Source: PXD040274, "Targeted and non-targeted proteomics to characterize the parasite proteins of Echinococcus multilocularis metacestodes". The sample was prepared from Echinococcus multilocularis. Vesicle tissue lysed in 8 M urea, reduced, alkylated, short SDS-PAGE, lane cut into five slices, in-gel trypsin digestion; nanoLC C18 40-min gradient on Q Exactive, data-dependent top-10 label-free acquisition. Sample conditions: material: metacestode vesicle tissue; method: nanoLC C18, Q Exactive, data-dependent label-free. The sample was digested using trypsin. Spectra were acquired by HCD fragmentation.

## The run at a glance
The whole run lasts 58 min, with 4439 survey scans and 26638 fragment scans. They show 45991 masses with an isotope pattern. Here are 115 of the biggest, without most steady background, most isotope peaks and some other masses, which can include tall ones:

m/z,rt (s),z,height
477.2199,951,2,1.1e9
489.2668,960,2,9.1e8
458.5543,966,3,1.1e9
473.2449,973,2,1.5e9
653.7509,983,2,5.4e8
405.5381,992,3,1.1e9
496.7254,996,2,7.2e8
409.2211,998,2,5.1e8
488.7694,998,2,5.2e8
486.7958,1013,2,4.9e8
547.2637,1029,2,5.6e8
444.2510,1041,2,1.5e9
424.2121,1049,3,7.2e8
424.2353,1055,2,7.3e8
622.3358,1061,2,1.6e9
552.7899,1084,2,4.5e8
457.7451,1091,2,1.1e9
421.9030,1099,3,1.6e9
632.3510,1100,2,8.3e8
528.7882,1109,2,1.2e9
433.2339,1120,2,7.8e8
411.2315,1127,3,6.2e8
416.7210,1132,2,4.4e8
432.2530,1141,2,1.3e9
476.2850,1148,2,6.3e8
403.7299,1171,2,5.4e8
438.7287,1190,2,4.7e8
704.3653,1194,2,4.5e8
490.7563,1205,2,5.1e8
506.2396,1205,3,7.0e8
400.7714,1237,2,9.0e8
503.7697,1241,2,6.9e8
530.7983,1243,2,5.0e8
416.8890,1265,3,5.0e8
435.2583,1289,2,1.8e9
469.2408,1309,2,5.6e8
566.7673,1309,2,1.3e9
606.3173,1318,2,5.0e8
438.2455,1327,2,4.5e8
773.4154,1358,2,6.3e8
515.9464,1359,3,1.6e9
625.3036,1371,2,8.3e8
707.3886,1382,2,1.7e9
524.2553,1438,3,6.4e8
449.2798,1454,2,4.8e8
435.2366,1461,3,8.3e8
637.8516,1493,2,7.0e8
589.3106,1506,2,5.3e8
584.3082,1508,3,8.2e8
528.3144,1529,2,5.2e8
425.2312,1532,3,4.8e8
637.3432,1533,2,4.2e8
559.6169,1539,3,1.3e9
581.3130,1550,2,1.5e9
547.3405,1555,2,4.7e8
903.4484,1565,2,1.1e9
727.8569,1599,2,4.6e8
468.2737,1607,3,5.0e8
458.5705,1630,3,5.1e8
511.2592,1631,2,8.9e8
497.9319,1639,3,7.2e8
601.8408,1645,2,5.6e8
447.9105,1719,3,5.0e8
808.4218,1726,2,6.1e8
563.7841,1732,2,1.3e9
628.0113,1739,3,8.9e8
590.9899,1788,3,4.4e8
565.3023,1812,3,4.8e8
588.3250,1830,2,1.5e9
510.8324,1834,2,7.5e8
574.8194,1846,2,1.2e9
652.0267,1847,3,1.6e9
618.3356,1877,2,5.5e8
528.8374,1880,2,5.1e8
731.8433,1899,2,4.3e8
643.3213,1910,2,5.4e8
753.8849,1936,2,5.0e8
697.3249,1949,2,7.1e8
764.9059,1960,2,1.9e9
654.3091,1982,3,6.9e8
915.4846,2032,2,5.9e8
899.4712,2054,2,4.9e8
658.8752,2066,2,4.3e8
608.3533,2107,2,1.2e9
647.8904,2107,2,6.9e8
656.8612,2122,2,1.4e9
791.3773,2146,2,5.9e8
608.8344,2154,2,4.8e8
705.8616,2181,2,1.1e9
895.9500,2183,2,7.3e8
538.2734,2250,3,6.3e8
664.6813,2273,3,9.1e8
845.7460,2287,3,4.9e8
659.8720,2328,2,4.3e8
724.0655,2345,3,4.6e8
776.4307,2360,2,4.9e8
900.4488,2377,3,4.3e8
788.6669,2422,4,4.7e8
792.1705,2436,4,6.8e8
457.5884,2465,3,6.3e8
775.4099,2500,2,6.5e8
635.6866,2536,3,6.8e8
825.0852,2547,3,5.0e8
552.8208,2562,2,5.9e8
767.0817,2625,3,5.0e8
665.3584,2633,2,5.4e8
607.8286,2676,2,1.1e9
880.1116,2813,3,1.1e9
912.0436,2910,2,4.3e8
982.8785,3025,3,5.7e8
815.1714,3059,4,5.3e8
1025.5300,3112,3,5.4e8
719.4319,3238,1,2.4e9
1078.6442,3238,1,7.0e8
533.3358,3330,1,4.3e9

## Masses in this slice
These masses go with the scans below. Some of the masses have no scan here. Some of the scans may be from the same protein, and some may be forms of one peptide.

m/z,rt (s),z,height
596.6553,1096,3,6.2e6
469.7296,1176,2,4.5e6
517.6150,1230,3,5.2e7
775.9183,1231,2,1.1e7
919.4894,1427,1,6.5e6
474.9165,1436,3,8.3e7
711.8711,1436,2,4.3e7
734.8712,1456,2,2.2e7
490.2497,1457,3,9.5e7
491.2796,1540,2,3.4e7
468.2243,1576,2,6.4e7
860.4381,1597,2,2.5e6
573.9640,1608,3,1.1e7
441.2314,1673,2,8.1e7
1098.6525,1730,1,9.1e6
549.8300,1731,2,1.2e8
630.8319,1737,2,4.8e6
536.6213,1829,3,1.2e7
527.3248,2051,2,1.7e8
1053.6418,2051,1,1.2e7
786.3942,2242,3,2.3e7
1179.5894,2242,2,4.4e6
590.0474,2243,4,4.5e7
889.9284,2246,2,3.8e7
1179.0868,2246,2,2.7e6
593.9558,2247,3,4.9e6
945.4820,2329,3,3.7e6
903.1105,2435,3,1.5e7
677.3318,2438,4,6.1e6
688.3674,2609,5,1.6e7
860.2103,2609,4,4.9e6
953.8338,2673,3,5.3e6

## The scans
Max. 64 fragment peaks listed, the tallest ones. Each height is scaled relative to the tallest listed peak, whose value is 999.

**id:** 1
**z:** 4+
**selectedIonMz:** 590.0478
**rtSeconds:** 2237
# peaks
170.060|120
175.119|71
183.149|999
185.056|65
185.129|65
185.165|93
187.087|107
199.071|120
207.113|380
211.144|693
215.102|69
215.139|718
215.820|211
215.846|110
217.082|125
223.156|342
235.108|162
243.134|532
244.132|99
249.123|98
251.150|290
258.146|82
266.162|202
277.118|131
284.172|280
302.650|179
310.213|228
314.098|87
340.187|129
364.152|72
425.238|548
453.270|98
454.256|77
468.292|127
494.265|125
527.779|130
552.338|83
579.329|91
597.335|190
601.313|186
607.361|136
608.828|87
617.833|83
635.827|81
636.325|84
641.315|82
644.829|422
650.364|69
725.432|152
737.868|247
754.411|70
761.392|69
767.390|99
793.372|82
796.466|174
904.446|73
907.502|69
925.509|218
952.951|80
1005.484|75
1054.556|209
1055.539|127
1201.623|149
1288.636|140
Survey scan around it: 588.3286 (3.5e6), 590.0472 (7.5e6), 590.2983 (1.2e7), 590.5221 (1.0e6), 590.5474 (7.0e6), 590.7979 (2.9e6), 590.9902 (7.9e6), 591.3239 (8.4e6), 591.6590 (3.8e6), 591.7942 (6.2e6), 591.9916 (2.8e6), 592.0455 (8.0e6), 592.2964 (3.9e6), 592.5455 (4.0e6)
Candidate: IEPIVDSEWSFEEAKEALHK (99%)
Protein: Synaptic vesicle membrane protein VAT 1 (EmuJ_000935200, A0A068YH49)
What each peak is: 284.17 y2; 468.29 y4; 597.34 y5; 725.43 y6; 796.47 y7; 266.16 y7+++; 925.51 y8; 1054.56 y9; 527.78 y9++; 1201.62 y10; 601.31 y10++; 644.83 y11++; 737.87 y12++; 952.95 y16++; 243.13 b2; 340.19 b3; 453.27 b4; 552.34 b5; 579.33 y5-H2O; 907.50 y8-H2O; 454.26 y8-H2O++; 635.83 y11-H2O++; 215.14 a2; 183.15 internal-PI-CO; 185.13 internal-AL; 199.07 internal-SE-H2O; 207.11 internal-SF-CO; 211.14 internal-PI; 215.10 internal-VD; 217.08 internal-SE; 223.16 internal-LH-CO; 235.11 internal-SF; 249.12 internal-FE-CO; 251.15 internal-LH; 258.15 internal-KE; 277.12 internal-FE; 310.21 internal-PIV; 364.15 internal-SFE; 425.24 internal-PIVD; 641.32 internal-PIVDSE; 636.33 y11-H2O++ 13C

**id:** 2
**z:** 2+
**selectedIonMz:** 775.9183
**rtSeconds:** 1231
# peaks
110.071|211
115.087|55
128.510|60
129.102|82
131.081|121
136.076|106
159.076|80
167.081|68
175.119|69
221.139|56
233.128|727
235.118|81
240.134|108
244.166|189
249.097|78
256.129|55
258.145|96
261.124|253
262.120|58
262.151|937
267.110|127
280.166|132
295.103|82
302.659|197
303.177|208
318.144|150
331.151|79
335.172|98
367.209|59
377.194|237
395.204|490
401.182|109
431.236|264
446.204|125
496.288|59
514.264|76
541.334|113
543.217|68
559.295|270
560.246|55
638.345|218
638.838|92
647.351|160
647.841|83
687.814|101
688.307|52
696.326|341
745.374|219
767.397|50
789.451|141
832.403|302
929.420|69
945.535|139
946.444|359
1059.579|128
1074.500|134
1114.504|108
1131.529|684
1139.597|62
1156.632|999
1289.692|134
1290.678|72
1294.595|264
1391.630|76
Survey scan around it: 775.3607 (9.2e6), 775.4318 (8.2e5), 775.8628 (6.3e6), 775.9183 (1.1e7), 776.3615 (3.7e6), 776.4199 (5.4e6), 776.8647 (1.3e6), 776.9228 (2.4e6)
Candidate: KEHPNGVTVVLDSR (99%)
Protein: Synaptic vesicle membrane protein VAT 1 (EmuJ_000935200, A0A068YH49)
What each peak is: 175.12 y1; 262.15 y2; 789.45 y7; 945.54 y9; 1059.58 y10; 1156.63 y11; 647.35 y12++; 258.15 b2; 395.20 b3; 1289.69 b12; 1139.60 y11-NH3; 638.35 y12-H2O++; 638.84 y12-NH3++; 240.13 b2-H2O; 377.19 b3-H2O; 367.21 a3; 767.40 prec-NH3++; 110.07 imm H
Probable co-eluting peptide: SAPYGQNSWQQRQ, charge 2, m/z 775.36; its peaks: 159.08 b2; 256.13 b3; 303.18 y2; 431.24 y3; 559.30 y4; 745.37 y5; 832.40 y6; 946.44 y7; 1131.53 y9; 1294.60 y10

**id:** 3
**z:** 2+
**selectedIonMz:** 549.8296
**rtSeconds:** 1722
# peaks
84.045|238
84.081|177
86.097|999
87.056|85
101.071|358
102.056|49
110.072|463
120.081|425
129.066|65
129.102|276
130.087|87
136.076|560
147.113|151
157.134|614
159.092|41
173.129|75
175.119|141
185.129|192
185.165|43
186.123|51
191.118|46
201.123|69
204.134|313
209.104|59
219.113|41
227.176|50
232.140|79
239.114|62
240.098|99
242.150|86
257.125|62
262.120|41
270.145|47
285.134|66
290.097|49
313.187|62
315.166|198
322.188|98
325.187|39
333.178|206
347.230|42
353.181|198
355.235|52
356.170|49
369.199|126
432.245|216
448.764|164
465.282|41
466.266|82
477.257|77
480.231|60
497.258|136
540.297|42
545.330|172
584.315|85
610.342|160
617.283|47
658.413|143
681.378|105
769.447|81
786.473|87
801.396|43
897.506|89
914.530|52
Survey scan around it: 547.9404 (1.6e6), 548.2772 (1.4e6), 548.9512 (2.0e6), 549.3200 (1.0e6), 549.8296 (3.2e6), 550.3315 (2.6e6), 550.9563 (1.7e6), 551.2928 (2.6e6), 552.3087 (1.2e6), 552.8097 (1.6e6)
Candidate: ALQQLLVEGK (99%)
Protein: Synaptic vesicle membrane protein VAT 1 (EmuJ_000935200, A0A068YH49)
What each peak is: 147.11 y1; 204.13 y2; 333.18 y3; 432.25 y4; 545.33 y5; 658.41 y6; 786.47 y7; 914.53 y8; 185.13 b2; 313.19 b3; 129.10 y1-H2O; 130.09 y1-NH3; 186.12 y2-H2O; 315.17 y3-H2O; 769.45 y7-NH3; 897.51 y8-NH3; 448.76 y8-H2O++; 157.13 a2; 227.18 internal-LL; 242.15 internal-LQ; 257.13 internal-QQ; 355.24 internal-QLL; 84.05 imm E-H2O; 84.08 imm K-NH3; 86.10 imm L/I; 101.07 imm Q; 102.06 imm E

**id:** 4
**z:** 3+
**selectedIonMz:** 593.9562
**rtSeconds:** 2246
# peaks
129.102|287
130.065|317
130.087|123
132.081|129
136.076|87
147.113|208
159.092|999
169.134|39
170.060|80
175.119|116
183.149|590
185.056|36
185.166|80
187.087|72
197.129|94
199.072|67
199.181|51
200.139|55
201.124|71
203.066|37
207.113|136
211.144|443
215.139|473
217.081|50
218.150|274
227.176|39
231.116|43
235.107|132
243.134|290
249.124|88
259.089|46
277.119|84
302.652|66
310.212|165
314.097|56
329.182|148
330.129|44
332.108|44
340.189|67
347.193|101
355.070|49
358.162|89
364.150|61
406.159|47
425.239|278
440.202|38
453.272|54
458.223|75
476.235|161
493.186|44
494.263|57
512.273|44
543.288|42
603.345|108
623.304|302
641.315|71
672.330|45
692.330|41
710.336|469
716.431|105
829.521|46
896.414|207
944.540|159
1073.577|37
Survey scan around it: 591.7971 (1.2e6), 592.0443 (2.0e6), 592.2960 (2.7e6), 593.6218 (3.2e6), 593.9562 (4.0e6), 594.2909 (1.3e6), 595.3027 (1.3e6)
Candidate: IEPIVDSEWSFEEAK via the M+1 peak (99%)
Protein: Synaptic vesicle membrane protein VAT 1 (EmuJ_000935200, A0A068YH49)
What each peak is: 147.11 y1; 218.15 y2; 347.19 y3; 476.24 y4; 623.30 y5; 710.34 y6; 896.41 y7; 243.13 b2; 340.19 b3; 453.27 b4; 129.10 y1-H2O; 130.09 y1-NH3; 200.14 y2-H2O; 201.12 y2-NH3; 329.18 y3-H2O; 458.22 y4-H2O; 692.33 y6-H2O; 440.20 y7-NH3++; 215.14 a2; 183.15 internal-PI-CO; 185.06 internal-DS-H2O; 199.07 internal-SE-H2O; 203.07 internal-DS; 207.11 internal-SF-CO; 211.14 internal-PI; 217.08 internal-SE; 235.11 internal-SF; 249.12 internal-FE-CO; 277.12 internal-FE; 310.21 internal-PIV; 314.10 internal-DSE-H2O; 330.13 internal-EEA; 332.11 internal-DSE; 364.15 internal-SFE; 406.16 internal-FEE; 425.24 internal-PIVD; 512.27 internal-PIVDS; 641.32 internal-PIVDSE; 159.09 imm W

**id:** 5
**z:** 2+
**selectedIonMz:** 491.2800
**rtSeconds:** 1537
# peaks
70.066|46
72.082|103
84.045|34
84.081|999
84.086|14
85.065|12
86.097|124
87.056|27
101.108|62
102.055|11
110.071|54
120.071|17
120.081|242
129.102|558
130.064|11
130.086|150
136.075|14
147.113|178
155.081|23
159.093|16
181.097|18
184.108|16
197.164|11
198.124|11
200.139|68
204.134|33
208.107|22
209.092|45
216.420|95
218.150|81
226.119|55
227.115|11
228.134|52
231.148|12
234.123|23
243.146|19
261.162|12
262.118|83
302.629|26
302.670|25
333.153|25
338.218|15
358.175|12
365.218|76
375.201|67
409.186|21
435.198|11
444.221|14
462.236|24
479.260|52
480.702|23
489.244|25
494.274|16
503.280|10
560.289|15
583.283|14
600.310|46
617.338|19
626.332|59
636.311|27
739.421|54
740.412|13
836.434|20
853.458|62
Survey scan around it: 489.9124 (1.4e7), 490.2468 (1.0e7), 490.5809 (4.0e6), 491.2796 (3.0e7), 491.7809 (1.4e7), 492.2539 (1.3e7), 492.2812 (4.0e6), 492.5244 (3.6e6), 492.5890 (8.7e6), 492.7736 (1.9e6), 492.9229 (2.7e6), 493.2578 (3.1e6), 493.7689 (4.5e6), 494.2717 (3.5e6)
Candidate: KNLFNFAK (99%)
Protein: Synaptic vesicle membrane protein VAT 1 (EmuJ_000935200, A0A068YH49)
What each peak is: 147.11 y1; 218.15 y2; 365.22 y3; 479.26 y4; 626.33 y5; 739.42 y6; 853.46 y7; 243.15 b2; 617.34 b5; 129.10 y1-H2O; 130.09 y1-NH3; 200.14 y2-H2O; 462.24 y4-NH3; 836.43 y7-NH3; 226.12 b2-NH3; 338.22 b3-H2O; 600.31 b5-NH3; 101.11 a1; 333.15 internal-NFA; 375.20 internal-NLF; 409.19 internal-FNF; 489.24 internal-NLFN; 84.08 imm K-NH3; 86.10 imm L/I; 87.06 imm N; 120.08 imm F

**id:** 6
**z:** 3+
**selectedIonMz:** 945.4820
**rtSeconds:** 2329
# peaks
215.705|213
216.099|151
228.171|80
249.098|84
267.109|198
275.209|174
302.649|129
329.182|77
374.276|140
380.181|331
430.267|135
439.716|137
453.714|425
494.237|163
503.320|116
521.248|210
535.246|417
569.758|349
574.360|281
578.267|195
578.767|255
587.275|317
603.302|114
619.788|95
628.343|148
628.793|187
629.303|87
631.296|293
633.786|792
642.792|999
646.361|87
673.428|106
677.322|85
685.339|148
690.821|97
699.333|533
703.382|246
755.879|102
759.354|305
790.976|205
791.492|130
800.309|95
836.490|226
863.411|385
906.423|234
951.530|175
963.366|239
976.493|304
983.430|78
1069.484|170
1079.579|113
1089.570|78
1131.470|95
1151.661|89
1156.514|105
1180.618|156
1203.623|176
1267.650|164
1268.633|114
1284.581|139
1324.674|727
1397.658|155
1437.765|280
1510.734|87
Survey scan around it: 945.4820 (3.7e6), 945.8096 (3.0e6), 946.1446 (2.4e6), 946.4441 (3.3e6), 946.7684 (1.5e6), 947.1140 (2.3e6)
Candidate: HENLHQFYSQLIGSTQDYVAEVKK (90%)
Protein: Synaptic vesicle membrane protein VAT 1 (EmuJ_000935200, A0A068YH49)
What each peak is: 275.21 y2; 374.28 y3; 503.32 y4; 574.36 y5; 673.43 y6; 836.49 y7; 1079.58 y9; 1180.62 y10; 1267.65 y11; 1324.67 y12; 1437.77 y13; 267.11 b2; 494.24 b4; 631.30 b5; 759.35 b6; 380.18 b6++; 906.42 b7; 453.71 b7++; 1069.48 b8; 535.25 b8++; 1156.51 b9; 578.77 b9++; 1284.58 b10; 642.79 b10++; 1397.66 b11; 699.33 b11++; 1510.73 b12; 755.88 b12++; 249.10 b2-H2O; 569.76 b9-H2O++; 633.79 b10-H2O++; 690.82 b11-NH3++; 603.30 a5; 216.10 internal-SQ; 228.17 internal-VK; 329.18 internal-SQL
Probable co-eluting peptide: MLEEHC[Carbamidomethyl]YPASNTTVNLLC[Carbamidomethyl]GPASMLK, charge 3, m/z 946.11; its peaks: 646.36 y6; 703.38 y7; 800.31 b6; 863.41 y8; 963.37 b7; 976.49 y9; 1203.62 y11

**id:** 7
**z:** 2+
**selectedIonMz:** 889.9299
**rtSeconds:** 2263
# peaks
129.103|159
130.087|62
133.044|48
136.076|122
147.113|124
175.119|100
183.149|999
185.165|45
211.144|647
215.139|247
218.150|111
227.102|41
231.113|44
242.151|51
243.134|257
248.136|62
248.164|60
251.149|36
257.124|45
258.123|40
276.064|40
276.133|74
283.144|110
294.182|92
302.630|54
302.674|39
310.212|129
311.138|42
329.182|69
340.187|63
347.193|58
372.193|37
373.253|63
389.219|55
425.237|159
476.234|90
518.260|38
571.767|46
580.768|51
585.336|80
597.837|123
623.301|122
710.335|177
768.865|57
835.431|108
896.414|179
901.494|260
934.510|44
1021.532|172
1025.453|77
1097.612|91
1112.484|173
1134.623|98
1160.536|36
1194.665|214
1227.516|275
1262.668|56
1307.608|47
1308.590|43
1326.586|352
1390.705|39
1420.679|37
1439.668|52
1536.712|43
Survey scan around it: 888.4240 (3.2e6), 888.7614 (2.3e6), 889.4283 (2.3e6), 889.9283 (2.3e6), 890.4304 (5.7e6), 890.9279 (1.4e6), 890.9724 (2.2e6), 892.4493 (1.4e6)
Compared with scan 1, this peptide measures about 578.32 Da lighter. Shared peaks include that scan's b2 and b3. Shifted by that mass: scan 1's y6 to 147.11 (y1 here), y7 to 218.15 (y2 here), y8 to 347.19 (y3 here), y9 to 476.23 (y4 here), y10 to 623.30 (y5 here).
Candidate: IEPIVDSEWSFEEAK (99%)
Protein: Synaptic vesicle membrane protein VAT 1 (EmuJ_000935200, A0A068YH49)
What each peak is: 147.11 y1; 218.15 y2; 347.19 y3; 476.23 y4; 623.30 y5; 710.34 y6; 896.41 y7; 1025.45 y8; 1112.48 y9; 1227.52 y10; 1326.59 y11; 1439.67 y12; 1536.71 y13; 768.87 y13++; 243.13 b2; 340.19 b3; 129.10 y1-H2O; 130.09 y1-NH3; 329.18 y3-H2O; 215.14 a2; 310.21 internal-PIV; 425.24 internal-PIVD

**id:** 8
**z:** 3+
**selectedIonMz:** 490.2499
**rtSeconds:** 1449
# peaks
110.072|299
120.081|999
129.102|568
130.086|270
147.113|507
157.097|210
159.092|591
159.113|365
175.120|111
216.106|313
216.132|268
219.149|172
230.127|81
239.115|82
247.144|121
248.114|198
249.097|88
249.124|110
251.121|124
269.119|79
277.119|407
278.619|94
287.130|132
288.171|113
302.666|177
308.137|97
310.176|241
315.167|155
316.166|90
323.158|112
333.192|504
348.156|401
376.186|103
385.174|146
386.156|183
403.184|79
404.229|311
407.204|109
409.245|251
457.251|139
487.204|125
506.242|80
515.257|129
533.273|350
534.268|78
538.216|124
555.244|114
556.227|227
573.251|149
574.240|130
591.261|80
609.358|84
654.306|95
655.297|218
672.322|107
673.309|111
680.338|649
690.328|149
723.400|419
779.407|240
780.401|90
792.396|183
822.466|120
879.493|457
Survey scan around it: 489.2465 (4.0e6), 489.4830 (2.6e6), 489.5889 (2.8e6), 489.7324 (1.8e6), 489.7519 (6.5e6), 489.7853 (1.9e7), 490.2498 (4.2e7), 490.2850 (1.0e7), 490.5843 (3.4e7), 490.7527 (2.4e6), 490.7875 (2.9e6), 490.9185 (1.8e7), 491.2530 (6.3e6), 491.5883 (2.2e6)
Candidate: QHHTSVVFEAWK (99%)
Protein: Synaptic vesicle membrane protein VAT 1 (EmuJ_000935200, A0A068YH49)
What each peak is: 147.11 y1; 333.19 y2; 404.23 y3; 533.27 y4; 680.34 y5; 779.41 y6; 403.18 b3; 591.26 b5; 690.33 b6; 129.10 y1-H2O; 130.09 y1-NH3; 316.17 y2-NH3; 515.26 y4-H2O; 248.11 b2-H2O; 249.10 b2-NH3; 385.17 b3-H2O; 386.16 b3-NH3; 487.20 b4-NH3; 573.25 b5-H2O; 574.24 b5-NH3; 287.13 b5-H2O++; 672.32 b6-H2O; 673.31 b6-NH3; 219.15 internal-VF-CO; 239.12 internal-HT; 247.14 internal-VF; 249.12 internal-FE-CO; 277.12 internal-FE; 348.16 internal-FEA; 376.19 internal-VFE; 110.07 imm H; 120.08 imm F; 159.09 imm W
Probable co-eluting peptide: VGVNSIVYK, charge 2, m/z 489.79; its peaks: 157.10 b2; 310.18 y2; 409.25 y3; 609.36 y5; 723.40 y6; 822.47 y7; 879.49 y8

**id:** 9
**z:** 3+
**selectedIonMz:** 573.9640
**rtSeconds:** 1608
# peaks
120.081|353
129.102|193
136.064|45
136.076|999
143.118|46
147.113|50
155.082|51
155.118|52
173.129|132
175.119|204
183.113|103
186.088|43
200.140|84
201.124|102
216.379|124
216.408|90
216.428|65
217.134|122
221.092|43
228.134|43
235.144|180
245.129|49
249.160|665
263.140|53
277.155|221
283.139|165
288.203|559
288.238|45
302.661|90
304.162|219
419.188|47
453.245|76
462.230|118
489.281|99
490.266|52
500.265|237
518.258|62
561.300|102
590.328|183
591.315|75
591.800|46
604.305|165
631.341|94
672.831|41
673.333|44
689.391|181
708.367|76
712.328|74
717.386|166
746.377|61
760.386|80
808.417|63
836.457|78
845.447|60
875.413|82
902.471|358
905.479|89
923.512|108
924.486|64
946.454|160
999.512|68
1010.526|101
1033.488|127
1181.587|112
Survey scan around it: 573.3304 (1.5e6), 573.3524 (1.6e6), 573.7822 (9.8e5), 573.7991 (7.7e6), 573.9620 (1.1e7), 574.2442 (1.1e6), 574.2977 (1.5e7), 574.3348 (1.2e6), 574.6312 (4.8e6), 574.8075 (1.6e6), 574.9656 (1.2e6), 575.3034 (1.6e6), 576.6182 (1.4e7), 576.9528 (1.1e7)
Candidate: YIVYGNSSFVTGERK (99%)
Protein: Synaptic vesicle membrane protein VAT 1 (EmuJ_000935200, A0A068YH49)
What each peak is: 147.11 y1; 489.28 y4; 590.33 y5; 689.39 y6; 836.46 y7; 923.51 y8; 1010.53 y9; 1181.59 y11; 672.83 y12++; 277.16 b2; 129.10 y1-H2O; 905.48 y8-H2O; 453.25 y8-H2O++; 249.16 a2; 120.08 imm F; 136.08 imm Y; 673.33 y12++ 13C
Probable co-eluting peptide: LSADELVDER, charge 2, m/z 573.79; its peaks: 175.12 y1; 201.12 b2; 304.16 y2; 419.19 y3; 518.26 y4; 631.34 y5; 760.39 y6; 875.41 y7; 946.45 y8; 1033.49 y9

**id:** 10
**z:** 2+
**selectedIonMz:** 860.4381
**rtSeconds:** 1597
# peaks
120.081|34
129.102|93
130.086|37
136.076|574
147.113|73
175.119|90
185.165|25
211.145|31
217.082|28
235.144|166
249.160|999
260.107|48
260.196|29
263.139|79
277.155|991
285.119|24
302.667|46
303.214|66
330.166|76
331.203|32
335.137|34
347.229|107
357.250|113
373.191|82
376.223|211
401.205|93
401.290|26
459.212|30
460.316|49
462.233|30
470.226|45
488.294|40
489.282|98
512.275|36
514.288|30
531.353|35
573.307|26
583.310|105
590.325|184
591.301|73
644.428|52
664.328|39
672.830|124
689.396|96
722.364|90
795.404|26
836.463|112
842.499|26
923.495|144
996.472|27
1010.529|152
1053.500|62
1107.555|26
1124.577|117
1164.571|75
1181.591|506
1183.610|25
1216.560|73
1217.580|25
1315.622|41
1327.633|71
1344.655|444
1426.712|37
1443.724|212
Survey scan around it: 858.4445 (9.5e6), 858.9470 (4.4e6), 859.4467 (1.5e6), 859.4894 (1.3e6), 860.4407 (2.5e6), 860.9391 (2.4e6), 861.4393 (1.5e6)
The same neutral mass as scan 9, in a different charge state and at about the same time. Shared peaks include that scan's y4, y5, y6, y7, y8, y9, y11 and y12++.
Candidate: YIVYGNSSFVTGERK (99%)
Protein: Synaptic vesicle membrane protein VAT 1 (EmuJ_000935200, A0A068YH49)
What each peak is: 147.11 y1; 303.21 y2; 489.28 y4; 590.33 y5; 689.40 y6; 836.46 y7; 923.50 y8; 1010.53 y9; 1124.58 y10; 1181.59 y11; 591.30 y11++; 1344.66 y12; 672.83 y12++; 1443.72 y13; 722.36 y13++; 277.16 b2; 376.22 b3; 129.10 y1-H2O; 130.09 y1-NH3; 1164.57 y11-NH3; 1327.63 y12-NH3; 249.16 a2; 235.14 internal-VY-CO; 263.14 internal-VY; 335.14 internal-YGN; 120.08 imm F; 136.08 imm Y

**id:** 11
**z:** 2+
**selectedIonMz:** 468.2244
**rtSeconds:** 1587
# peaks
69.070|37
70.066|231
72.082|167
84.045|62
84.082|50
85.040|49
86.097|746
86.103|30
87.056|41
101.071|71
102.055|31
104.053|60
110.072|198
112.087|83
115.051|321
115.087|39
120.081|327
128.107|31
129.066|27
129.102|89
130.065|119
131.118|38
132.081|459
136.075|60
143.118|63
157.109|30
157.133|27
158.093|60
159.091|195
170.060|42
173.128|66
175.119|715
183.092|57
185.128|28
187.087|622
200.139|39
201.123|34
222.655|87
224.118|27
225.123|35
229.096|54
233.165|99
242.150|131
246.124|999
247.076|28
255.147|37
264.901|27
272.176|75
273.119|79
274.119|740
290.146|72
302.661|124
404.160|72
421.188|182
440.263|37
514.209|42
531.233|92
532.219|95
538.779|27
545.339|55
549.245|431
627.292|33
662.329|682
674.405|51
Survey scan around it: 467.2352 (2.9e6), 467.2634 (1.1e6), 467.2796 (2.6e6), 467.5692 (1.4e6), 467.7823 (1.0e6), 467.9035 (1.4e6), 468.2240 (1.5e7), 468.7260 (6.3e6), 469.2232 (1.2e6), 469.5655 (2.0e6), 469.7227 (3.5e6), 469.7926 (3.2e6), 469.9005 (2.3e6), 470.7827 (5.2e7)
Candidate: SWIQMDR (99%)
Protein: Synaptic vesicle membrane protein VAT 1 (EmuJ_000935200, A0A068YH49)
What each peak is: 175.12 y1; 290.15 y2; 421.19 y3; 549.25 y4; 662.33 y5; 274.12 b2; 157.11 y1-H2O; 158.09 y1-NH3; 273.12 y2-NH3; 404.16 y3-NH3; 531.23 y4-H2O; 532.22 y4-NH3; 246.12 a2; 242.15 internal-IQ; 247.08 internal-MD; 84.05 imm Q-NH3; 86.10 imm L/I; 101.07 imm Q; 104.05 imm M; 112.09 imm R-NH3; 159.09 imm W

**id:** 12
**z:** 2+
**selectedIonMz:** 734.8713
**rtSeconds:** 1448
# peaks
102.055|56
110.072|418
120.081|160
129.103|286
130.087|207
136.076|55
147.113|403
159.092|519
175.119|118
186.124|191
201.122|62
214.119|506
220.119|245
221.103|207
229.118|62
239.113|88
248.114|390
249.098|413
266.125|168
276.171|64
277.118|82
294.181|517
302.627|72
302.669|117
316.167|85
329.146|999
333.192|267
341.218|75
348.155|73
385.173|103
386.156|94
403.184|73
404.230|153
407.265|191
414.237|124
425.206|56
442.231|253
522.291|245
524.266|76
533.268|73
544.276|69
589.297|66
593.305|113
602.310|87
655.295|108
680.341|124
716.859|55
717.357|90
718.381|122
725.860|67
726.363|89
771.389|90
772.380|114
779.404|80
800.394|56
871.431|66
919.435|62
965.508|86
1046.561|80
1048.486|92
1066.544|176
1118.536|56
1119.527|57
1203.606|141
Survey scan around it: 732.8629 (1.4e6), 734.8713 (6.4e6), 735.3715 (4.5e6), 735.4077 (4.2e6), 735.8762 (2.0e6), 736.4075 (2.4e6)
Same neutral mass as scan 8, at another charge and at about the same time. Shared peaks include scan 8's b3, y1, y2, y3, y4, y5 and y6.
Candidate: QHHTSVVFEAWK (99%)
Protein: Synaptic vesicle membrane protein VAT 1 (EmuJ_000935200, A0A068YH49)
What each peak is: 147.11 y1; 333.19 y2; 404.23 y3; 533.27 y4; 680.34 y5; 779.40 y6; 965.51 y8; 1066.54 y9; 1203.61 y10; 602.31 y10++; 266.13 b2; 403.18 b3; 129.10 y1-H2O; 130.09 y1-NH3; 316.17 y2-NH3; 593.31 y10-H2O++; 248.11 b2-H2O; 249.10 b2-NH3; 385.17 b3-H2O; 386.16 b3-NH3; 771.39 b7-H2O; 772.38 b7-NH3; 919.44 b8-NH3; 1048.49 b9-NH3; 1118.54 b10-H2O; 1119.53 b10-NH3; 725.86 prec-H2O++; 726.36 prec-NH3++; 221.10 internal-HT-H2O; 239.11 internal-HT; 277.12 internal-FE; 348.16 internal-FEA; 102.06 imm E; 110.07 imm H; 120.08 imm F; 159.09 imm W

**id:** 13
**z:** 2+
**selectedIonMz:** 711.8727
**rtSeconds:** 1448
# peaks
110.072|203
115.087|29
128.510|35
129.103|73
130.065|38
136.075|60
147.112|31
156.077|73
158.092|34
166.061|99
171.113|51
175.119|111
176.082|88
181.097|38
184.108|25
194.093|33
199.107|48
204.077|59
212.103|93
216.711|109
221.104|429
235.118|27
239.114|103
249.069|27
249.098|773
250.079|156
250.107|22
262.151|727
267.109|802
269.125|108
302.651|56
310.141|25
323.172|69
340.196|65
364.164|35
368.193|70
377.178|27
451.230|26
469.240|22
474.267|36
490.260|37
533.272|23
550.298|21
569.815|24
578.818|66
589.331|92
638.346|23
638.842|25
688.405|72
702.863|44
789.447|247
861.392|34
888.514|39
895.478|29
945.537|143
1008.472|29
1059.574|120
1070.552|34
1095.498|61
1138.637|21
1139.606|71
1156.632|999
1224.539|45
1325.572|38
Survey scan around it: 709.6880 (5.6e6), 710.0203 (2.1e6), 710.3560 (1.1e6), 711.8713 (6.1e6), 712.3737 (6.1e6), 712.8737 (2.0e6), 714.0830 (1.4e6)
Compared with scan 2, the neutral mass is about 128.09 Da lighter. Recurring here: scan 2's y1, y2, y7, y9, y10 and y11. Moved by the same mass: scan 2's b3 to 267.11 (b2 here).
Candidate: EHPNGVTVVLDSR (99%)
Protein: Synaptic vesicle membrane protein VAT 1 (EmuJ_000935200, A0A068YH49)
What each peak is: 175.12 y1; 262.15 y2; 377.18 y3; 490.26 y4; 589.33 y5; 688.41 y6; 789.45 y7; 888.51 y8; 945.54 y9; 1059.57 y10; 1156.63 y11; 578.82 y11++; 267.11 b2; 364.16 b3; 158.09 y1-NH3; 1139.61 y11-NH3; 569.82 y11-H2O++; 638.35 y12-H2O++; 638.84 y12-NH3++; 249.10 b2-H2O; 239.11 a2; 702.86 prec-H2O++; 184.11 internal-PN-CO; 212.10 internal-PN; 235.12 internal-HP; 269.13 internal-PNG; 368.19 internal-PNGV; 469.24 internal-PNGVT; 110.07 imm H
Probable co-eluting peptide: PTESFEEEGLER, charge 2, m/z 711.82; its peaks: 199.11 b2; 474.27 y4; 861.39 y7; 1095.50 y9; 1224.54 y10

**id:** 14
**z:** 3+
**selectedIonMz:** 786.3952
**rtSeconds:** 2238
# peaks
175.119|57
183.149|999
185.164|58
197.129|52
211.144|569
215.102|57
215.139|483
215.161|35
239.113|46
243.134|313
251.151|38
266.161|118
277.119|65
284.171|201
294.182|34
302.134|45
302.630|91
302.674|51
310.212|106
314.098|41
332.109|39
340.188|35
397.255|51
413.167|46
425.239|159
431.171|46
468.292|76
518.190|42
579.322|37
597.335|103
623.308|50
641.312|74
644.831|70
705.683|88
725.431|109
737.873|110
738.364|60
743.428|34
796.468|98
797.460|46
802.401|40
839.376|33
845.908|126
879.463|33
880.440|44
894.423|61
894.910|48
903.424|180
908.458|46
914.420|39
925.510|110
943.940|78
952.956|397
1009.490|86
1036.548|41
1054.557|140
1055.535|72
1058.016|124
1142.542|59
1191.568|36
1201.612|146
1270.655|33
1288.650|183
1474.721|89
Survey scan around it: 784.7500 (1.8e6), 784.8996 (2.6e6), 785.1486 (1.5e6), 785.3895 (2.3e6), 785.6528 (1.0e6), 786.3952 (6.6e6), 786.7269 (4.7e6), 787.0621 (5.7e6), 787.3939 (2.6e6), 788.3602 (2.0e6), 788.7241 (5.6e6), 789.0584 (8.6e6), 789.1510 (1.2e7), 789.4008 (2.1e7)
Same neutral mass as scan 1, at another charge and at about the same time. The peaks in common include that scan's y6, y7, y8, y9, y10, y11++, y12++ and y16++.
Candidate: IEPIVDSEWSFEEAKEALHK (99%)
Protein: Synaptic vesicle membrane protein VAT 1 (EmuJ_000935200, A0A068YH49)
What each peak is: 284.17 y2; 397.26 y3; 468.29 y4; 597.34 y5; 725.43 y6; 796.47 y7; 925.51 y8; 1054.56 y9; 1201.61 y10; 1288.65 y11; 644.83 y11++; 1474.72 y12; 737.87 y12++; 802.40 y13++; 845.91 y14++; 903.42 y15++; 952.96 y16++; 1009.49 y17++; 1058.02 y18++; 705.68 y18+++; 243.13 b2; 340.19 b3; 266.16 y2-H2O; 579.32 y5-H2O; 1036.55 y9-H2O; 1270.66 y11-H2O; 894.42 y15-H2O++; 894.91 y15-NH3++; 943.94 y16-H2O++; 215.14 a2; 183.15 internal-PI-CO; 211.14 internal-PI; 215.10 internal-VD; 251.15 internal-LH; 277.12 internal-FE; 302.13 internal-VDS; 310.21 internal-PIV; 314.10 internal-DSE-H2O; 332.11 internal-DSE; 425.24 internal-PIVD; 518.19 internal-DSEW; 641.31 internal-PIVDSE

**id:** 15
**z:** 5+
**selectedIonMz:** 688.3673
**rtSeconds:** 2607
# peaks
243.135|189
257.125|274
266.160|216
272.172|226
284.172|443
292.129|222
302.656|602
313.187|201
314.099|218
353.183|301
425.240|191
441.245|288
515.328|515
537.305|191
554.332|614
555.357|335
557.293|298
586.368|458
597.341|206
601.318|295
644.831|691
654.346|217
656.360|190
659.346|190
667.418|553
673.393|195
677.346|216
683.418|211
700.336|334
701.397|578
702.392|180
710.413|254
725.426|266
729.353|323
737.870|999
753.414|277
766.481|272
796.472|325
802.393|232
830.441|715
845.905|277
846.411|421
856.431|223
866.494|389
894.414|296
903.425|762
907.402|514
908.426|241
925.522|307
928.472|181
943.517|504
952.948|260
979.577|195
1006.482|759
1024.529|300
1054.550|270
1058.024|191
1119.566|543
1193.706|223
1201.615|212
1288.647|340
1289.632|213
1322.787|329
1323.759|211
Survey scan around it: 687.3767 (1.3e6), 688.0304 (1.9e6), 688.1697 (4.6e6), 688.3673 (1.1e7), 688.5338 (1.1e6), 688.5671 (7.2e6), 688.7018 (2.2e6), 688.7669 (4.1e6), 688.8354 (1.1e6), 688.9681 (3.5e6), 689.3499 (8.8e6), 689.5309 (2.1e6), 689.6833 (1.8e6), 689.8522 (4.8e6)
Candidate: ALQQLLVEGKIEPIVDSEWSFEEAKEALHK via the M+1 peak (99%)
Protein: Synaptic vesicle membrane protein VAT 1 (EmuJ_000935200, A0A068YH49)
What each peak is: 284.17 y2; 597.34 y5; 725.43 y6; 796.47 y7; 266.16 y7+++; 925.52 y8; 1054.55 y9; 1201.62 y10; 601.32 y10++; 1288.65 y11; 644.83 y11++; 737.87 y12++; 802.39 y13++; 845.91 y14++; 903.43 y15++; 952.95 y16++; 1058.02 y18++; 313.19 b3; 441.25 b4; 554.33 b5; 667.42 b6; 766.48 b7; 1193.71 b11; 1322.79 b12; 710.41 b13++; 729.35 y12-NH3++; 894.41 y15-H2O++; 537.31 b5-NH3; 701.40 b13-H2O++; 243.14 internal-IE; 257.13 internal-QQ; 425.24 internal-PIVD; 846.41 y14++ 13C

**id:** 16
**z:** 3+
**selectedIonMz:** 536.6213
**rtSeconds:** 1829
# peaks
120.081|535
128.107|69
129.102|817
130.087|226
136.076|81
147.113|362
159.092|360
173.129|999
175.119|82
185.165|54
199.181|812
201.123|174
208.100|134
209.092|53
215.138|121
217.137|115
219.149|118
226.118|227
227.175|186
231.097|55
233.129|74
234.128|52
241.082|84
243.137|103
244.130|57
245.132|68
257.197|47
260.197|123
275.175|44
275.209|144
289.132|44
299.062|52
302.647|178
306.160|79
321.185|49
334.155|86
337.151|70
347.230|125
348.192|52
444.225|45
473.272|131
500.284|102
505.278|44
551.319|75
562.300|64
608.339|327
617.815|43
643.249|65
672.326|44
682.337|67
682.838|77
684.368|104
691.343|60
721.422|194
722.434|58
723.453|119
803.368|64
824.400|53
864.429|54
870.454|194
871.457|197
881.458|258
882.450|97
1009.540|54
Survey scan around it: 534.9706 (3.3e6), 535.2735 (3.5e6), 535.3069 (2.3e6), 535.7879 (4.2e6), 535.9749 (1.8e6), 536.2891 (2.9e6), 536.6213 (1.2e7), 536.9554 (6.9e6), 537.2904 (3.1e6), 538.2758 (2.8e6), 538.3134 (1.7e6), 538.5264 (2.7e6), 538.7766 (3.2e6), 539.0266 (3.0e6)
Candidate: LLEENKC[Carbamidomethyl]LGGFSLK (99%)
Protein: Synaptic vesicle membrane protein VAT 1 (EmuJ_000935200, A0A068YH49)
What each peak is: 147.11 y1; 260.20 y2; 347.23 y3; 551.32 y5; 608.34 y6; 721.42 y7; 881.46 y8; 1009.54 y9; 505.28 y9++; 562.30 y10++; 691.34 y12++; 227.18 b2; 129.10 y1-H2O; 130.09 y1-NH3; 864.43 y8-NH3; 617.82 y11-H2O++; 682.34 y12-H2O++; 199.18 a2; 348.19 internal-FSL; 120.08 imm F; 682.84 y12-H2O++ 13C

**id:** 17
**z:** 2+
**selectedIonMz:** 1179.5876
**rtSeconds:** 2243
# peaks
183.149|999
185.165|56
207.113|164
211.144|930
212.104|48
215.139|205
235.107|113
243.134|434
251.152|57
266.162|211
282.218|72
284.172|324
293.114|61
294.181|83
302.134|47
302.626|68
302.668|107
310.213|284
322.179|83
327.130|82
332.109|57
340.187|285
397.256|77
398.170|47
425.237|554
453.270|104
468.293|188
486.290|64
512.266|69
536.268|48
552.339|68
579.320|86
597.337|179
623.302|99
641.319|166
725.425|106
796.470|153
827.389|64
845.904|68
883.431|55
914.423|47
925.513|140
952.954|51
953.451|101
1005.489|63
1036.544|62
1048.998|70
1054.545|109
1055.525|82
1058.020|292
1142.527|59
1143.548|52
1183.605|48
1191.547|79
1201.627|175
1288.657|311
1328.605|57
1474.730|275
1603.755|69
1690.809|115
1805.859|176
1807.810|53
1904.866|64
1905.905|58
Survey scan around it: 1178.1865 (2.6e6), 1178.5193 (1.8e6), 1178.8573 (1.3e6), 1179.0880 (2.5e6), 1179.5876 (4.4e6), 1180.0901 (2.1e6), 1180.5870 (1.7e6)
Candidate: IEPIVDSEWSFEEAKEALHK via the M+1 peak (99%)
Protein: Synaptic vesicle membrane protein VAT 1 (EmuJ_000935200, A0A068YH49)
What each peak is: 284.17 y2; 397.26 y3; 468.29 y4; 597.34 y5; 725.43 y6; 796.47 y7; 925.51 y8; 1054.55 y9; 1201.63 y10; 1288.66 y11; 1474.73 y12; 1603.76 y13; 1690.81 y14; 845.90 y14++; 1805.86 y15; 952.95 y16++; 1058.02 y18++; 243.13 b2; 340.19 b3; 453.27 b4; 552.34 b5; 883.43 b8; 266.16 y2-H2O; 579.32 y5-H2O; 1036.54 y9-H2O; 1183.61 y10-H2O; 322.18 b3-H2O; 215.14 a2; 183.15 internal-PI-CO; 207.11 internal-SF-CO; 211.14 internal-PI; 235.11 internal-SF; 251.15 internal-LH; 302.13 internal-VDS; 310.21 internal-PIV; 332.11 internal-DSE; 425.24 internal-PIVD; 641.32 internal-PIVDSE; 953.45 y16++ 13C

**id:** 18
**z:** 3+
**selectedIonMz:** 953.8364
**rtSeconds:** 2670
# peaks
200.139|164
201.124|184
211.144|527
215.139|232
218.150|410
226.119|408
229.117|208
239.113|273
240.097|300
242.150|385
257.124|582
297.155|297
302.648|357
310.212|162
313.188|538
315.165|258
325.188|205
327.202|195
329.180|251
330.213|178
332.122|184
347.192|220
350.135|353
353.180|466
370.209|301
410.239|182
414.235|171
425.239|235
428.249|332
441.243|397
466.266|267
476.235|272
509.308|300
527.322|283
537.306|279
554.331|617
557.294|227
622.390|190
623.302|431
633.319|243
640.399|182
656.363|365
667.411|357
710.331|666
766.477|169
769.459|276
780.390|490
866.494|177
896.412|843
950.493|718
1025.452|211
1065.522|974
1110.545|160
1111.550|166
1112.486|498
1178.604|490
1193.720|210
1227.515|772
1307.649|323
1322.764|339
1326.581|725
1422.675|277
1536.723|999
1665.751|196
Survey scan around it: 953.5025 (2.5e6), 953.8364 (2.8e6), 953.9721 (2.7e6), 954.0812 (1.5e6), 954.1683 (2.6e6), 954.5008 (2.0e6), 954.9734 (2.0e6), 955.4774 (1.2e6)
Candidate: ALQQLLVEGKIEPIVDSEWSFEEAK via the M+1 peak (99%)
Protein: Synaptic vesicle membrane protein VAT 1 (EmuJ_000935200, A0A068YH49)
What each peak is: 218.15 y2; 347.19 y3; 476.24 y4; 623.30 y5; 710.33 y6; 896.41 y7; 1025.45 y8; 1112.49 y9; 1227.52 y10; 1326.58 y11; 1536.72 y13; 1665.75 y14; 313.19 b3; 441.24 b4; 554.33 b5; 667.41 b6; 766.48 b7; 1193.72 b11; 1322.76 b12; 200.14 y2-H2O; 201.12 y2-NH3; 329.18 y3-H2O; 537.31 b5-NH3; 211.14 internal-PI; 229.12 internal-VE; 242.15 internal-LQ; 257.12 internal-QQ; 297.16 internal-EGK-H2O; 310.21 internal-PIV; 315.17 internal-EGK; 370.21 internal-LQQ; 414.24 internal-VEGK; 425.24 internal-PIVD; 428.25 internal-EGKI

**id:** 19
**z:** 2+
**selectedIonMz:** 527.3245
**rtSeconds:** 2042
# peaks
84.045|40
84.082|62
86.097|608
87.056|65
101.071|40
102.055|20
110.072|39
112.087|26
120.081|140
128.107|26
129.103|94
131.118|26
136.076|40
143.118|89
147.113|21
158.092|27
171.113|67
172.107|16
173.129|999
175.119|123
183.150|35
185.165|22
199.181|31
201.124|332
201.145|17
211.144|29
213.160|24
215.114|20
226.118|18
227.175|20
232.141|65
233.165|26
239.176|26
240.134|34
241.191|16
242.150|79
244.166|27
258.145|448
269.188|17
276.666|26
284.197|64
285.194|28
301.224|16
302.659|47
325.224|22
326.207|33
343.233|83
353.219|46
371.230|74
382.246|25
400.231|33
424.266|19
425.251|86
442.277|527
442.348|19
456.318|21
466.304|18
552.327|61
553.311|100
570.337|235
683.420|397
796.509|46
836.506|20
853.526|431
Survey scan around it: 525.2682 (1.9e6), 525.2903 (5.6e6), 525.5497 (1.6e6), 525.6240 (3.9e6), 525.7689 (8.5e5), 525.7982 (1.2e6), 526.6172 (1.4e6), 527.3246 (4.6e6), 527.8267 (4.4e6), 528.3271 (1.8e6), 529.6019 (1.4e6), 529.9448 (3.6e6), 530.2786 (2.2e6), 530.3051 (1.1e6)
Candidate: SLGLLQPLGR (99%)
Protein: Synaptic vesicle membrane protein VAT 1 (EmuJ_000935200, A0A068YH49)
What each peak is: 175.12 y1; 232.14 y2; 442.28 y4; 570.34 y5; 683.42 y6; 796.51 y7; 853.53 y8; 201.12 b2; 258.15 b3; 371.23 b4; 158.09 y1-NH3; 215.11 y2-NH3; 424.27 y4-H2O; 425.25 y4-NH3; 553.31 y5-NH3; 836.51 y8-NH3; 240.13 b3-H2O; 353.22 b4-H2O; 466.30 b5-H2O; 173.13 a2; 343.23 a4; 143.12 internal-LG-CO; 171.11 internal-LG; 183.15 internal-PL-CO; 199.18 internal-LL-CO; 211.14 internal-PL; 226.12 internal-QP; 227.18 internal-LL; 242.15 internal-LQ; 284.20 internal-LGL; 84.05 imm Q-NH3; 86.10 imm L/I; 101.07 imm Q; 112.09 imm R-NH3

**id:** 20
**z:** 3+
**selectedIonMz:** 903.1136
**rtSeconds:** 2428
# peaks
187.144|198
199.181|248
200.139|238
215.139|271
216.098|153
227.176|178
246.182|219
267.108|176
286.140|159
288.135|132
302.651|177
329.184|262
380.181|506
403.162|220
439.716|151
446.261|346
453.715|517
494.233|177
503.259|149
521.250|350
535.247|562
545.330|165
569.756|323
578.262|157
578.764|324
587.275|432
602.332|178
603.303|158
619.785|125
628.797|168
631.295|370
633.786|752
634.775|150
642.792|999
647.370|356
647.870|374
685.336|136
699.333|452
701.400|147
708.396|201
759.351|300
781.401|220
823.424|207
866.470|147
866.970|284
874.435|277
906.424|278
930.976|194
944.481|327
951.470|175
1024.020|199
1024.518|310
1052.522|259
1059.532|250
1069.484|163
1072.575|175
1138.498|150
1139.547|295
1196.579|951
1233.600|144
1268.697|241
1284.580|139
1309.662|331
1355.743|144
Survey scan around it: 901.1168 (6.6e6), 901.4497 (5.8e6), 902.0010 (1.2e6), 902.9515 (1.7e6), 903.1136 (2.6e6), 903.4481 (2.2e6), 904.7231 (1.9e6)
Candidate: HENLHQFYSQLIGSTQDYVAEVK via the M+1 peak (99%)
Protein: Synaptic vesicle membrane protein VAT 1 (EmuJ_000935200, A0A068YH49)
What each peak is: 246.18 y2; 446.26 y4; 545.33 y5; 708.40 y6; 823.42 y7; 951.47 y8; 1052.52 y9; 1139.55 y10; 1196.58 y11; 1309.66 y12; 267.11 b2; 494.23 b4; 631.30 b5; 759.35 b6; 380.18 b6++; 906.42 b7; 453.72 b7++; 1069.48 b8; 535.25 b8++; 578.76 b9++; 1284.58 b10; 642.79 b10++; 699.33 b11++; 1138.50 b9-H2O; 569.76 b9-H2O++; 633.79 b10-H2O++; 603.30 a5; 199.18 internal-LI-CO; 216.10 internal-SQ; 227.18 internal-LI; 329.18 internal-SQL

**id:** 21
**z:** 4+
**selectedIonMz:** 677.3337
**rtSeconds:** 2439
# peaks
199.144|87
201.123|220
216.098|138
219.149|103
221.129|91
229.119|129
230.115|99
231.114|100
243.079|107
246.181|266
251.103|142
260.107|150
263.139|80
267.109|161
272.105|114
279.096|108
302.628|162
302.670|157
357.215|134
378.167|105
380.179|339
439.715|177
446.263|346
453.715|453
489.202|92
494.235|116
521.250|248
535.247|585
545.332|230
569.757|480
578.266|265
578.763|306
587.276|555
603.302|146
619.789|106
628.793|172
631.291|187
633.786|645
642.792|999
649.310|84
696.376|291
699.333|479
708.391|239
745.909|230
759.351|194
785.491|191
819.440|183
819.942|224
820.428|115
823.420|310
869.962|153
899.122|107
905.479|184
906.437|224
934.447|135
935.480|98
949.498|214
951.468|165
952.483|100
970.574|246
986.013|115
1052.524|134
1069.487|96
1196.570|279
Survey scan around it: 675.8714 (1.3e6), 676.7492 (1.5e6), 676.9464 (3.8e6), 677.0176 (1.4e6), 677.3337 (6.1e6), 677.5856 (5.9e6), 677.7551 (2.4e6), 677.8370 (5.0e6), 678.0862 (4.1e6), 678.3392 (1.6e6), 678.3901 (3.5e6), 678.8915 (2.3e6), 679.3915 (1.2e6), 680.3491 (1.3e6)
Against scan 6, this peptide measures about 128.12 Da lighter. Shared peaks include scan 6's b6, b6++, b7++, b8, b8++, b9++, b10++ and b11++. Moved by the same mass: that scan's y9 to 951.47 (y8 here), y12 to 1196.57 (y11 here).
Candidate: HENLHQFYSQLIGSTQDYVAEVK (99%)
Protein: Synaptic vesicle membrane protein VAT 1 (EmuJ_000935200, A0A068YH49)
What each peak is: 246.18 y2; 446.26 y4; 545.33 y5; 708.39 y6; 823.42 y7; 951.47 y8; 1052.52 y9; 1196.57 y11; 267.11 b2; 494.24 b4; 631.29 b5; 759.35 b6; 380.18 b6++; 453.72 b7++; 1069.49 b8; 535.25 b8++; 578.76 b9++; 642.79 b10++; 699.33 b11++; 357.22 y3-H2O; 934.45 y8-NH3; 569.76 b9-H2O++; 633.79 b10-H2O++; 603.30 a5; 201.12 internal-EV-CO; 216.10 internal-SQ; 229.12 internal-EV; 230.12 internal-TQ; 251.10 internal-YS; 263.14 internal-YV; 279.10 internal-DY; 378.17 internal-DYV

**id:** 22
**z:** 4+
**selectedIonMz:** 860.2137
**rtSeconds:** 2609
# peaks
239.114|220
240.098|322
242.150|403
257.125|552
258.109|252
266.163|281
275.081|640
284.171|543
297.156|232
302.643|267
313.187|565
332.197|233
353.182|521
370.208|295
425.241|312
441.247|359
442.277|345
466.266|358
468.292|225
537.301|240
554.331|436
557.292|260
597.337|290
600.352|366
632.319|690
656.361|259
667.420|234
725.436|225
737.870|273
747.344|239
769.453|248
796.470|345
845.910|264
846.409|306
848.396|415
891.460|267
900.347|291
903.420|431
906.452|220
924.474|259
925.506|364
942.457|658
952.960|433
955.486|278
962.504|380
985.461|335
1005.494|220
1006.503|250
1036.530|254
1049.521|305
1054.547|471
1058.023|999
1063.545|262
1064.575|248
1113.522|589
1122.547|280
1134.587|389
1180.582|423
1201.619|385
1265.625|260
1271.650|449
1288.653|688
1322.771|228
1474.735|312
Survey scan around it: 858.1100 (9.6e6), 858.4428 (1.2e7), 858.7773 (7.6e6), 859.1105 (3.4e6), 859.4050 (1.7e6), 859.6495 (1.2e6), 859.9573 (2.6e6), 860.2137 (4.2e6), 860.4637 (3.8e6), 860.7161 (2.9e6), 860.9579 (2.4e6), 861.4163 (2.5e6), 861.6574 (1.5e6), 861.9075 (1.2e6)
Candidate: ALQQLLVEGKIEPIVDSEWSFEEAKEALHK via the M+1 peak (90%)
Protein: Synaptic vesicle membrane protein VAT 1 (EmuJ_000935200, A0A068YH49)
What each peak is: 284.17 y2; 468.29 y4; 597.34 y5; 725.44 y6; 796.47 y7; 266.16 y7+++; 925.51 y8; 1054.55 y9; 1201.62 y10; 1288.65 y11; 1474.74 y12; 737.87 y12++; 845.91 y14++; 903.42 y15++; 952.96 y16++; 1058.02 y18++; 1122.55 y19++; 1271.65 y22++; 313.19 b3; 441.25 b4; 554.33 b5; 667.42 b6; 1322.77 b12; 1049.52 y18-NH3++; 537.30 b5-NH3; 242.15 internal-LQ; 257.13 internal-QQ; 370.21 internal-LQQ; 425.24 internal-PIVD; 846.41 y14++ 13C

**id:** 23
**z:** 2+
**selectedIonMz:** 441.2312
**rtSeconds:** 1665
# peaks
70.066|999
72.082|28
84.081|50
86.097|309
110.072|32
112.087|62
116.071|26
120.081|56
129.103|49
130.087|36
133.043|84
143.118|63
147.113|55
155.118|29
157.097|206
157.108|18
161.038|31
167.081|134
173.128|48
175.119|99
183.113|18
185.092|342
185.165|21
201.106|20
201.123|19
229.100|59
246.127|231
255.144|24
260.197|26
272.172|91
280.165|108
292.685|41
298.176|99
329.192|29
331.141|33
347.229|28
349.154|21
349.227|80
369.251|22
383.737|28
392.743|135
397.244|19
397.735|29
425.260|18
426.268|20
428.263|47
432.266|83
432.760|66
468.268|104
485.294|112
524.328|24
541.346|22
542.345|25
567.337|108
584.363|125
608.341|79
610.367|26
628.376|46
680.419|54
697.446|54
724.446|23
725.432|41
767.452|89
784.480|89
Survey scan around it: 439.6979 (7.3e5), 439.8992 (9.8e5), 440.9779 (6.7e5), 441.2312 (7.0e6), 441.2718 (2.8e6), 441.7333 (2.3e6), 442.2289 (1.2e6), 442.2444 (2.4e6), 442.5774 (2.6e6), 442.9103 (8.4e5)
Compared with scan 16, the neutral mass is about 726.39 Da lighter. Recurring here: scan 16's y1, y2, y3 and y6.
Candidate: C[Carbamidomethyl]LGGFSLK (99%)
Protein: Synaptic vesicle membrane protein VAT 1 (EmuJ_000935200, A0A068YH49)
What each peak is: 147.11 y1; 260.20 y2; 347.23 y3; 608.34 y6; 331.14 b3; 129.10 y1-H2O; 130.09 y1-NH3; 133.04 a1; 246.13 a2; 84.08 imm K-NH3; 86.10 imm L/I; 120.08 imm F

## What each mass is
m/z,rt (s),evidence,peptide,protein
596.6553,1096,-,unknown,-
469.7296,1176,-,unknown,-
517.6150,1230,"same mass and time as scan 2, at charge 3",KEHPNGVTVVLDSR,Synaptic vesicle membrane protein VAT 1 (A0A068YH49)
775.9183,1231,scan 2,KEHPNGVTVVLDSR,Synaptic vesicle membrane protein VAT 1 (A0A068YH49)
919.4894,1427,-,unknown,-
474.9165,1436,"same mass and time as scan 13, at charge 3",EHPNGVTVVLDSR,Synaptic vesicle membrane protein VAT 1 (A0A068YH49)
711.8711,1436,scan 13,EHPNGVTVVLDSR,Synaptic vesicle membrane protein VAT 1 (A0A068YH49)
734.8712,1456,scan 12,QHHTSVVFEAWK,Synaptic vesicle membrane protein VAT 1 (A0A068YH49)
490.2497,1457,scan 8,QHHTSVVFEAWK,Synaptic vesicle membrane protein VAT 1 (A0A068YH49)
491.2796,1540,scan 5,KNLFNFAK,Synaptic vesicle membrane protein VAT 1 (A0A068YH49)
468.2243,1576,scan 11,SWIQMDR,Synaptic vesicle membrane protein VAT 1 (A0A068YH49)
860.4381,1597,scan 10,YIVYGNSSFVTGERK,Synaptic vesicle membrane protein VAT 1 (A0A068YH49)
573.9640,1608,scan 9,YIVYGNSSFVTGERK,Synaptic vesicle membrane protein VAT 1 (A0A068YH49)
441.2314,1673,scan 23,C[Carbamidomethyl]LGGFSLK,Synaptic vesicle membrane protein VAT 1 (A0A068YH49)
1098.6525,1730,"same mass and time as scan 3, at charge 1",ALQQLLVEGK,Synaptic vesicle membrane protein VAT 1 (A0A068YH49)
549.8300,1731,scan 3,ALQQLLVEGK,Synaptic vesicle membrane protein VAT 1 (A0A068YH49)
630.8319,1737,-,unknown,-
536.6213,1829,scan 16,LLEENKC[Carbamidomethyl]LGGFSLK,Synaptic vesicle membrane protein VAT 1 (A0A068YH49)
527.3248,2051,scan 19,SLGLLQPLGR,Synaptic vesicle membrane protein VAT 1 (A0A068YH49)
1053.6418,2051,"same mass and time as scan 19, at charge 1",SLGLLQPLGR,Synaptic vesicle membrane protein VAT 1 (A0A068YH49)
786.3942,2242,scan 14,IEPIVDSEWSFEEAKEALHK,Synaptic vesicle membrane protein VAT 1 (A0A068YH49)
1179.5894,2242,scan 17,IEPIVDSEWSFEEAKEALHK via the M+1 peak,Synaptic vesicle membrane protein VAT 1 (A0A068YH49)
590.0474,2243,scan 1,IEPIVDSEWSFEEAKEALHK,Synaptic vesicle membrane protein VAT 1 (A0A068YH49)
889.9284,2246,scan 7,IEPIVDSEWSFEEAK,Synaptic vesicle membrane protein VAT 1 (A0A068YH49)
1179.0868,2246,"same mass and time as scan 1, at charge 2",IEPIVDSEWSFEEAKEALHK,Synaptic vesicle membrane protein VAT 1 (A0A068YH49)
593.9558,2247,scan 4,IEPIVDSEWSFEEAK via the M+1 peak,Synaptic vesicle membrane protein VAT 1 (A0A068YH49)
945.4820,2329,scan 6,HENLHQFYSQLIGSTQDYVAEVKK,Synaptic vesicle membrane protein VAT 1 (A0A068YH49)
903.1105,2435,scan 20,HENLHQFYSQLIGSTQDYVAEVK via the M+1 peak,Synaptic vesicle membrane protein VAT 1 (A0A068YH49)
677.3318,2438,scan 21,HENLHQFYSQLIGSTQDYVAEVK,Synaptic vesicle membrane protein VAT 1 (A0A068YH49)
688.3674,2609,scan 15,ALQQLLVEGKIEPIVDSEWSFEEAKEALHK via the M+1 peak,Synaptic vesicle membrane protein VAT 1 (A0A068YH49)
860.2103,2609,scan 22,ALQQLLVEGKIEPIVDSEWSFEEAKEALHK via the M+1 peak,Synaptic vesicle membrane protein VAT 1 (A0A068YH49)
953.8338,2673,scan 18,ALQQLLVEGKIEPIVDSEWSFEEAK via the M+1 peak,Synaptic vesicle membrane protein VAT 1 (A0A068YH49)

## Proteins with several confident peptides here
- Scans 1, 2, 3, 4, 5, 6, 7, 8, 9, 10, 11, 12, 13, 14, 15, 16, 17, 18, 19, 20, 21, 22 and 23: 16 peptides of Synaptic vesicle membrane protein VAT 1 (EmuJ_000935200, A0A068YH49). These scans cover residues 237-273, 281-319, 325-338 and 344-385 of its 438 residues.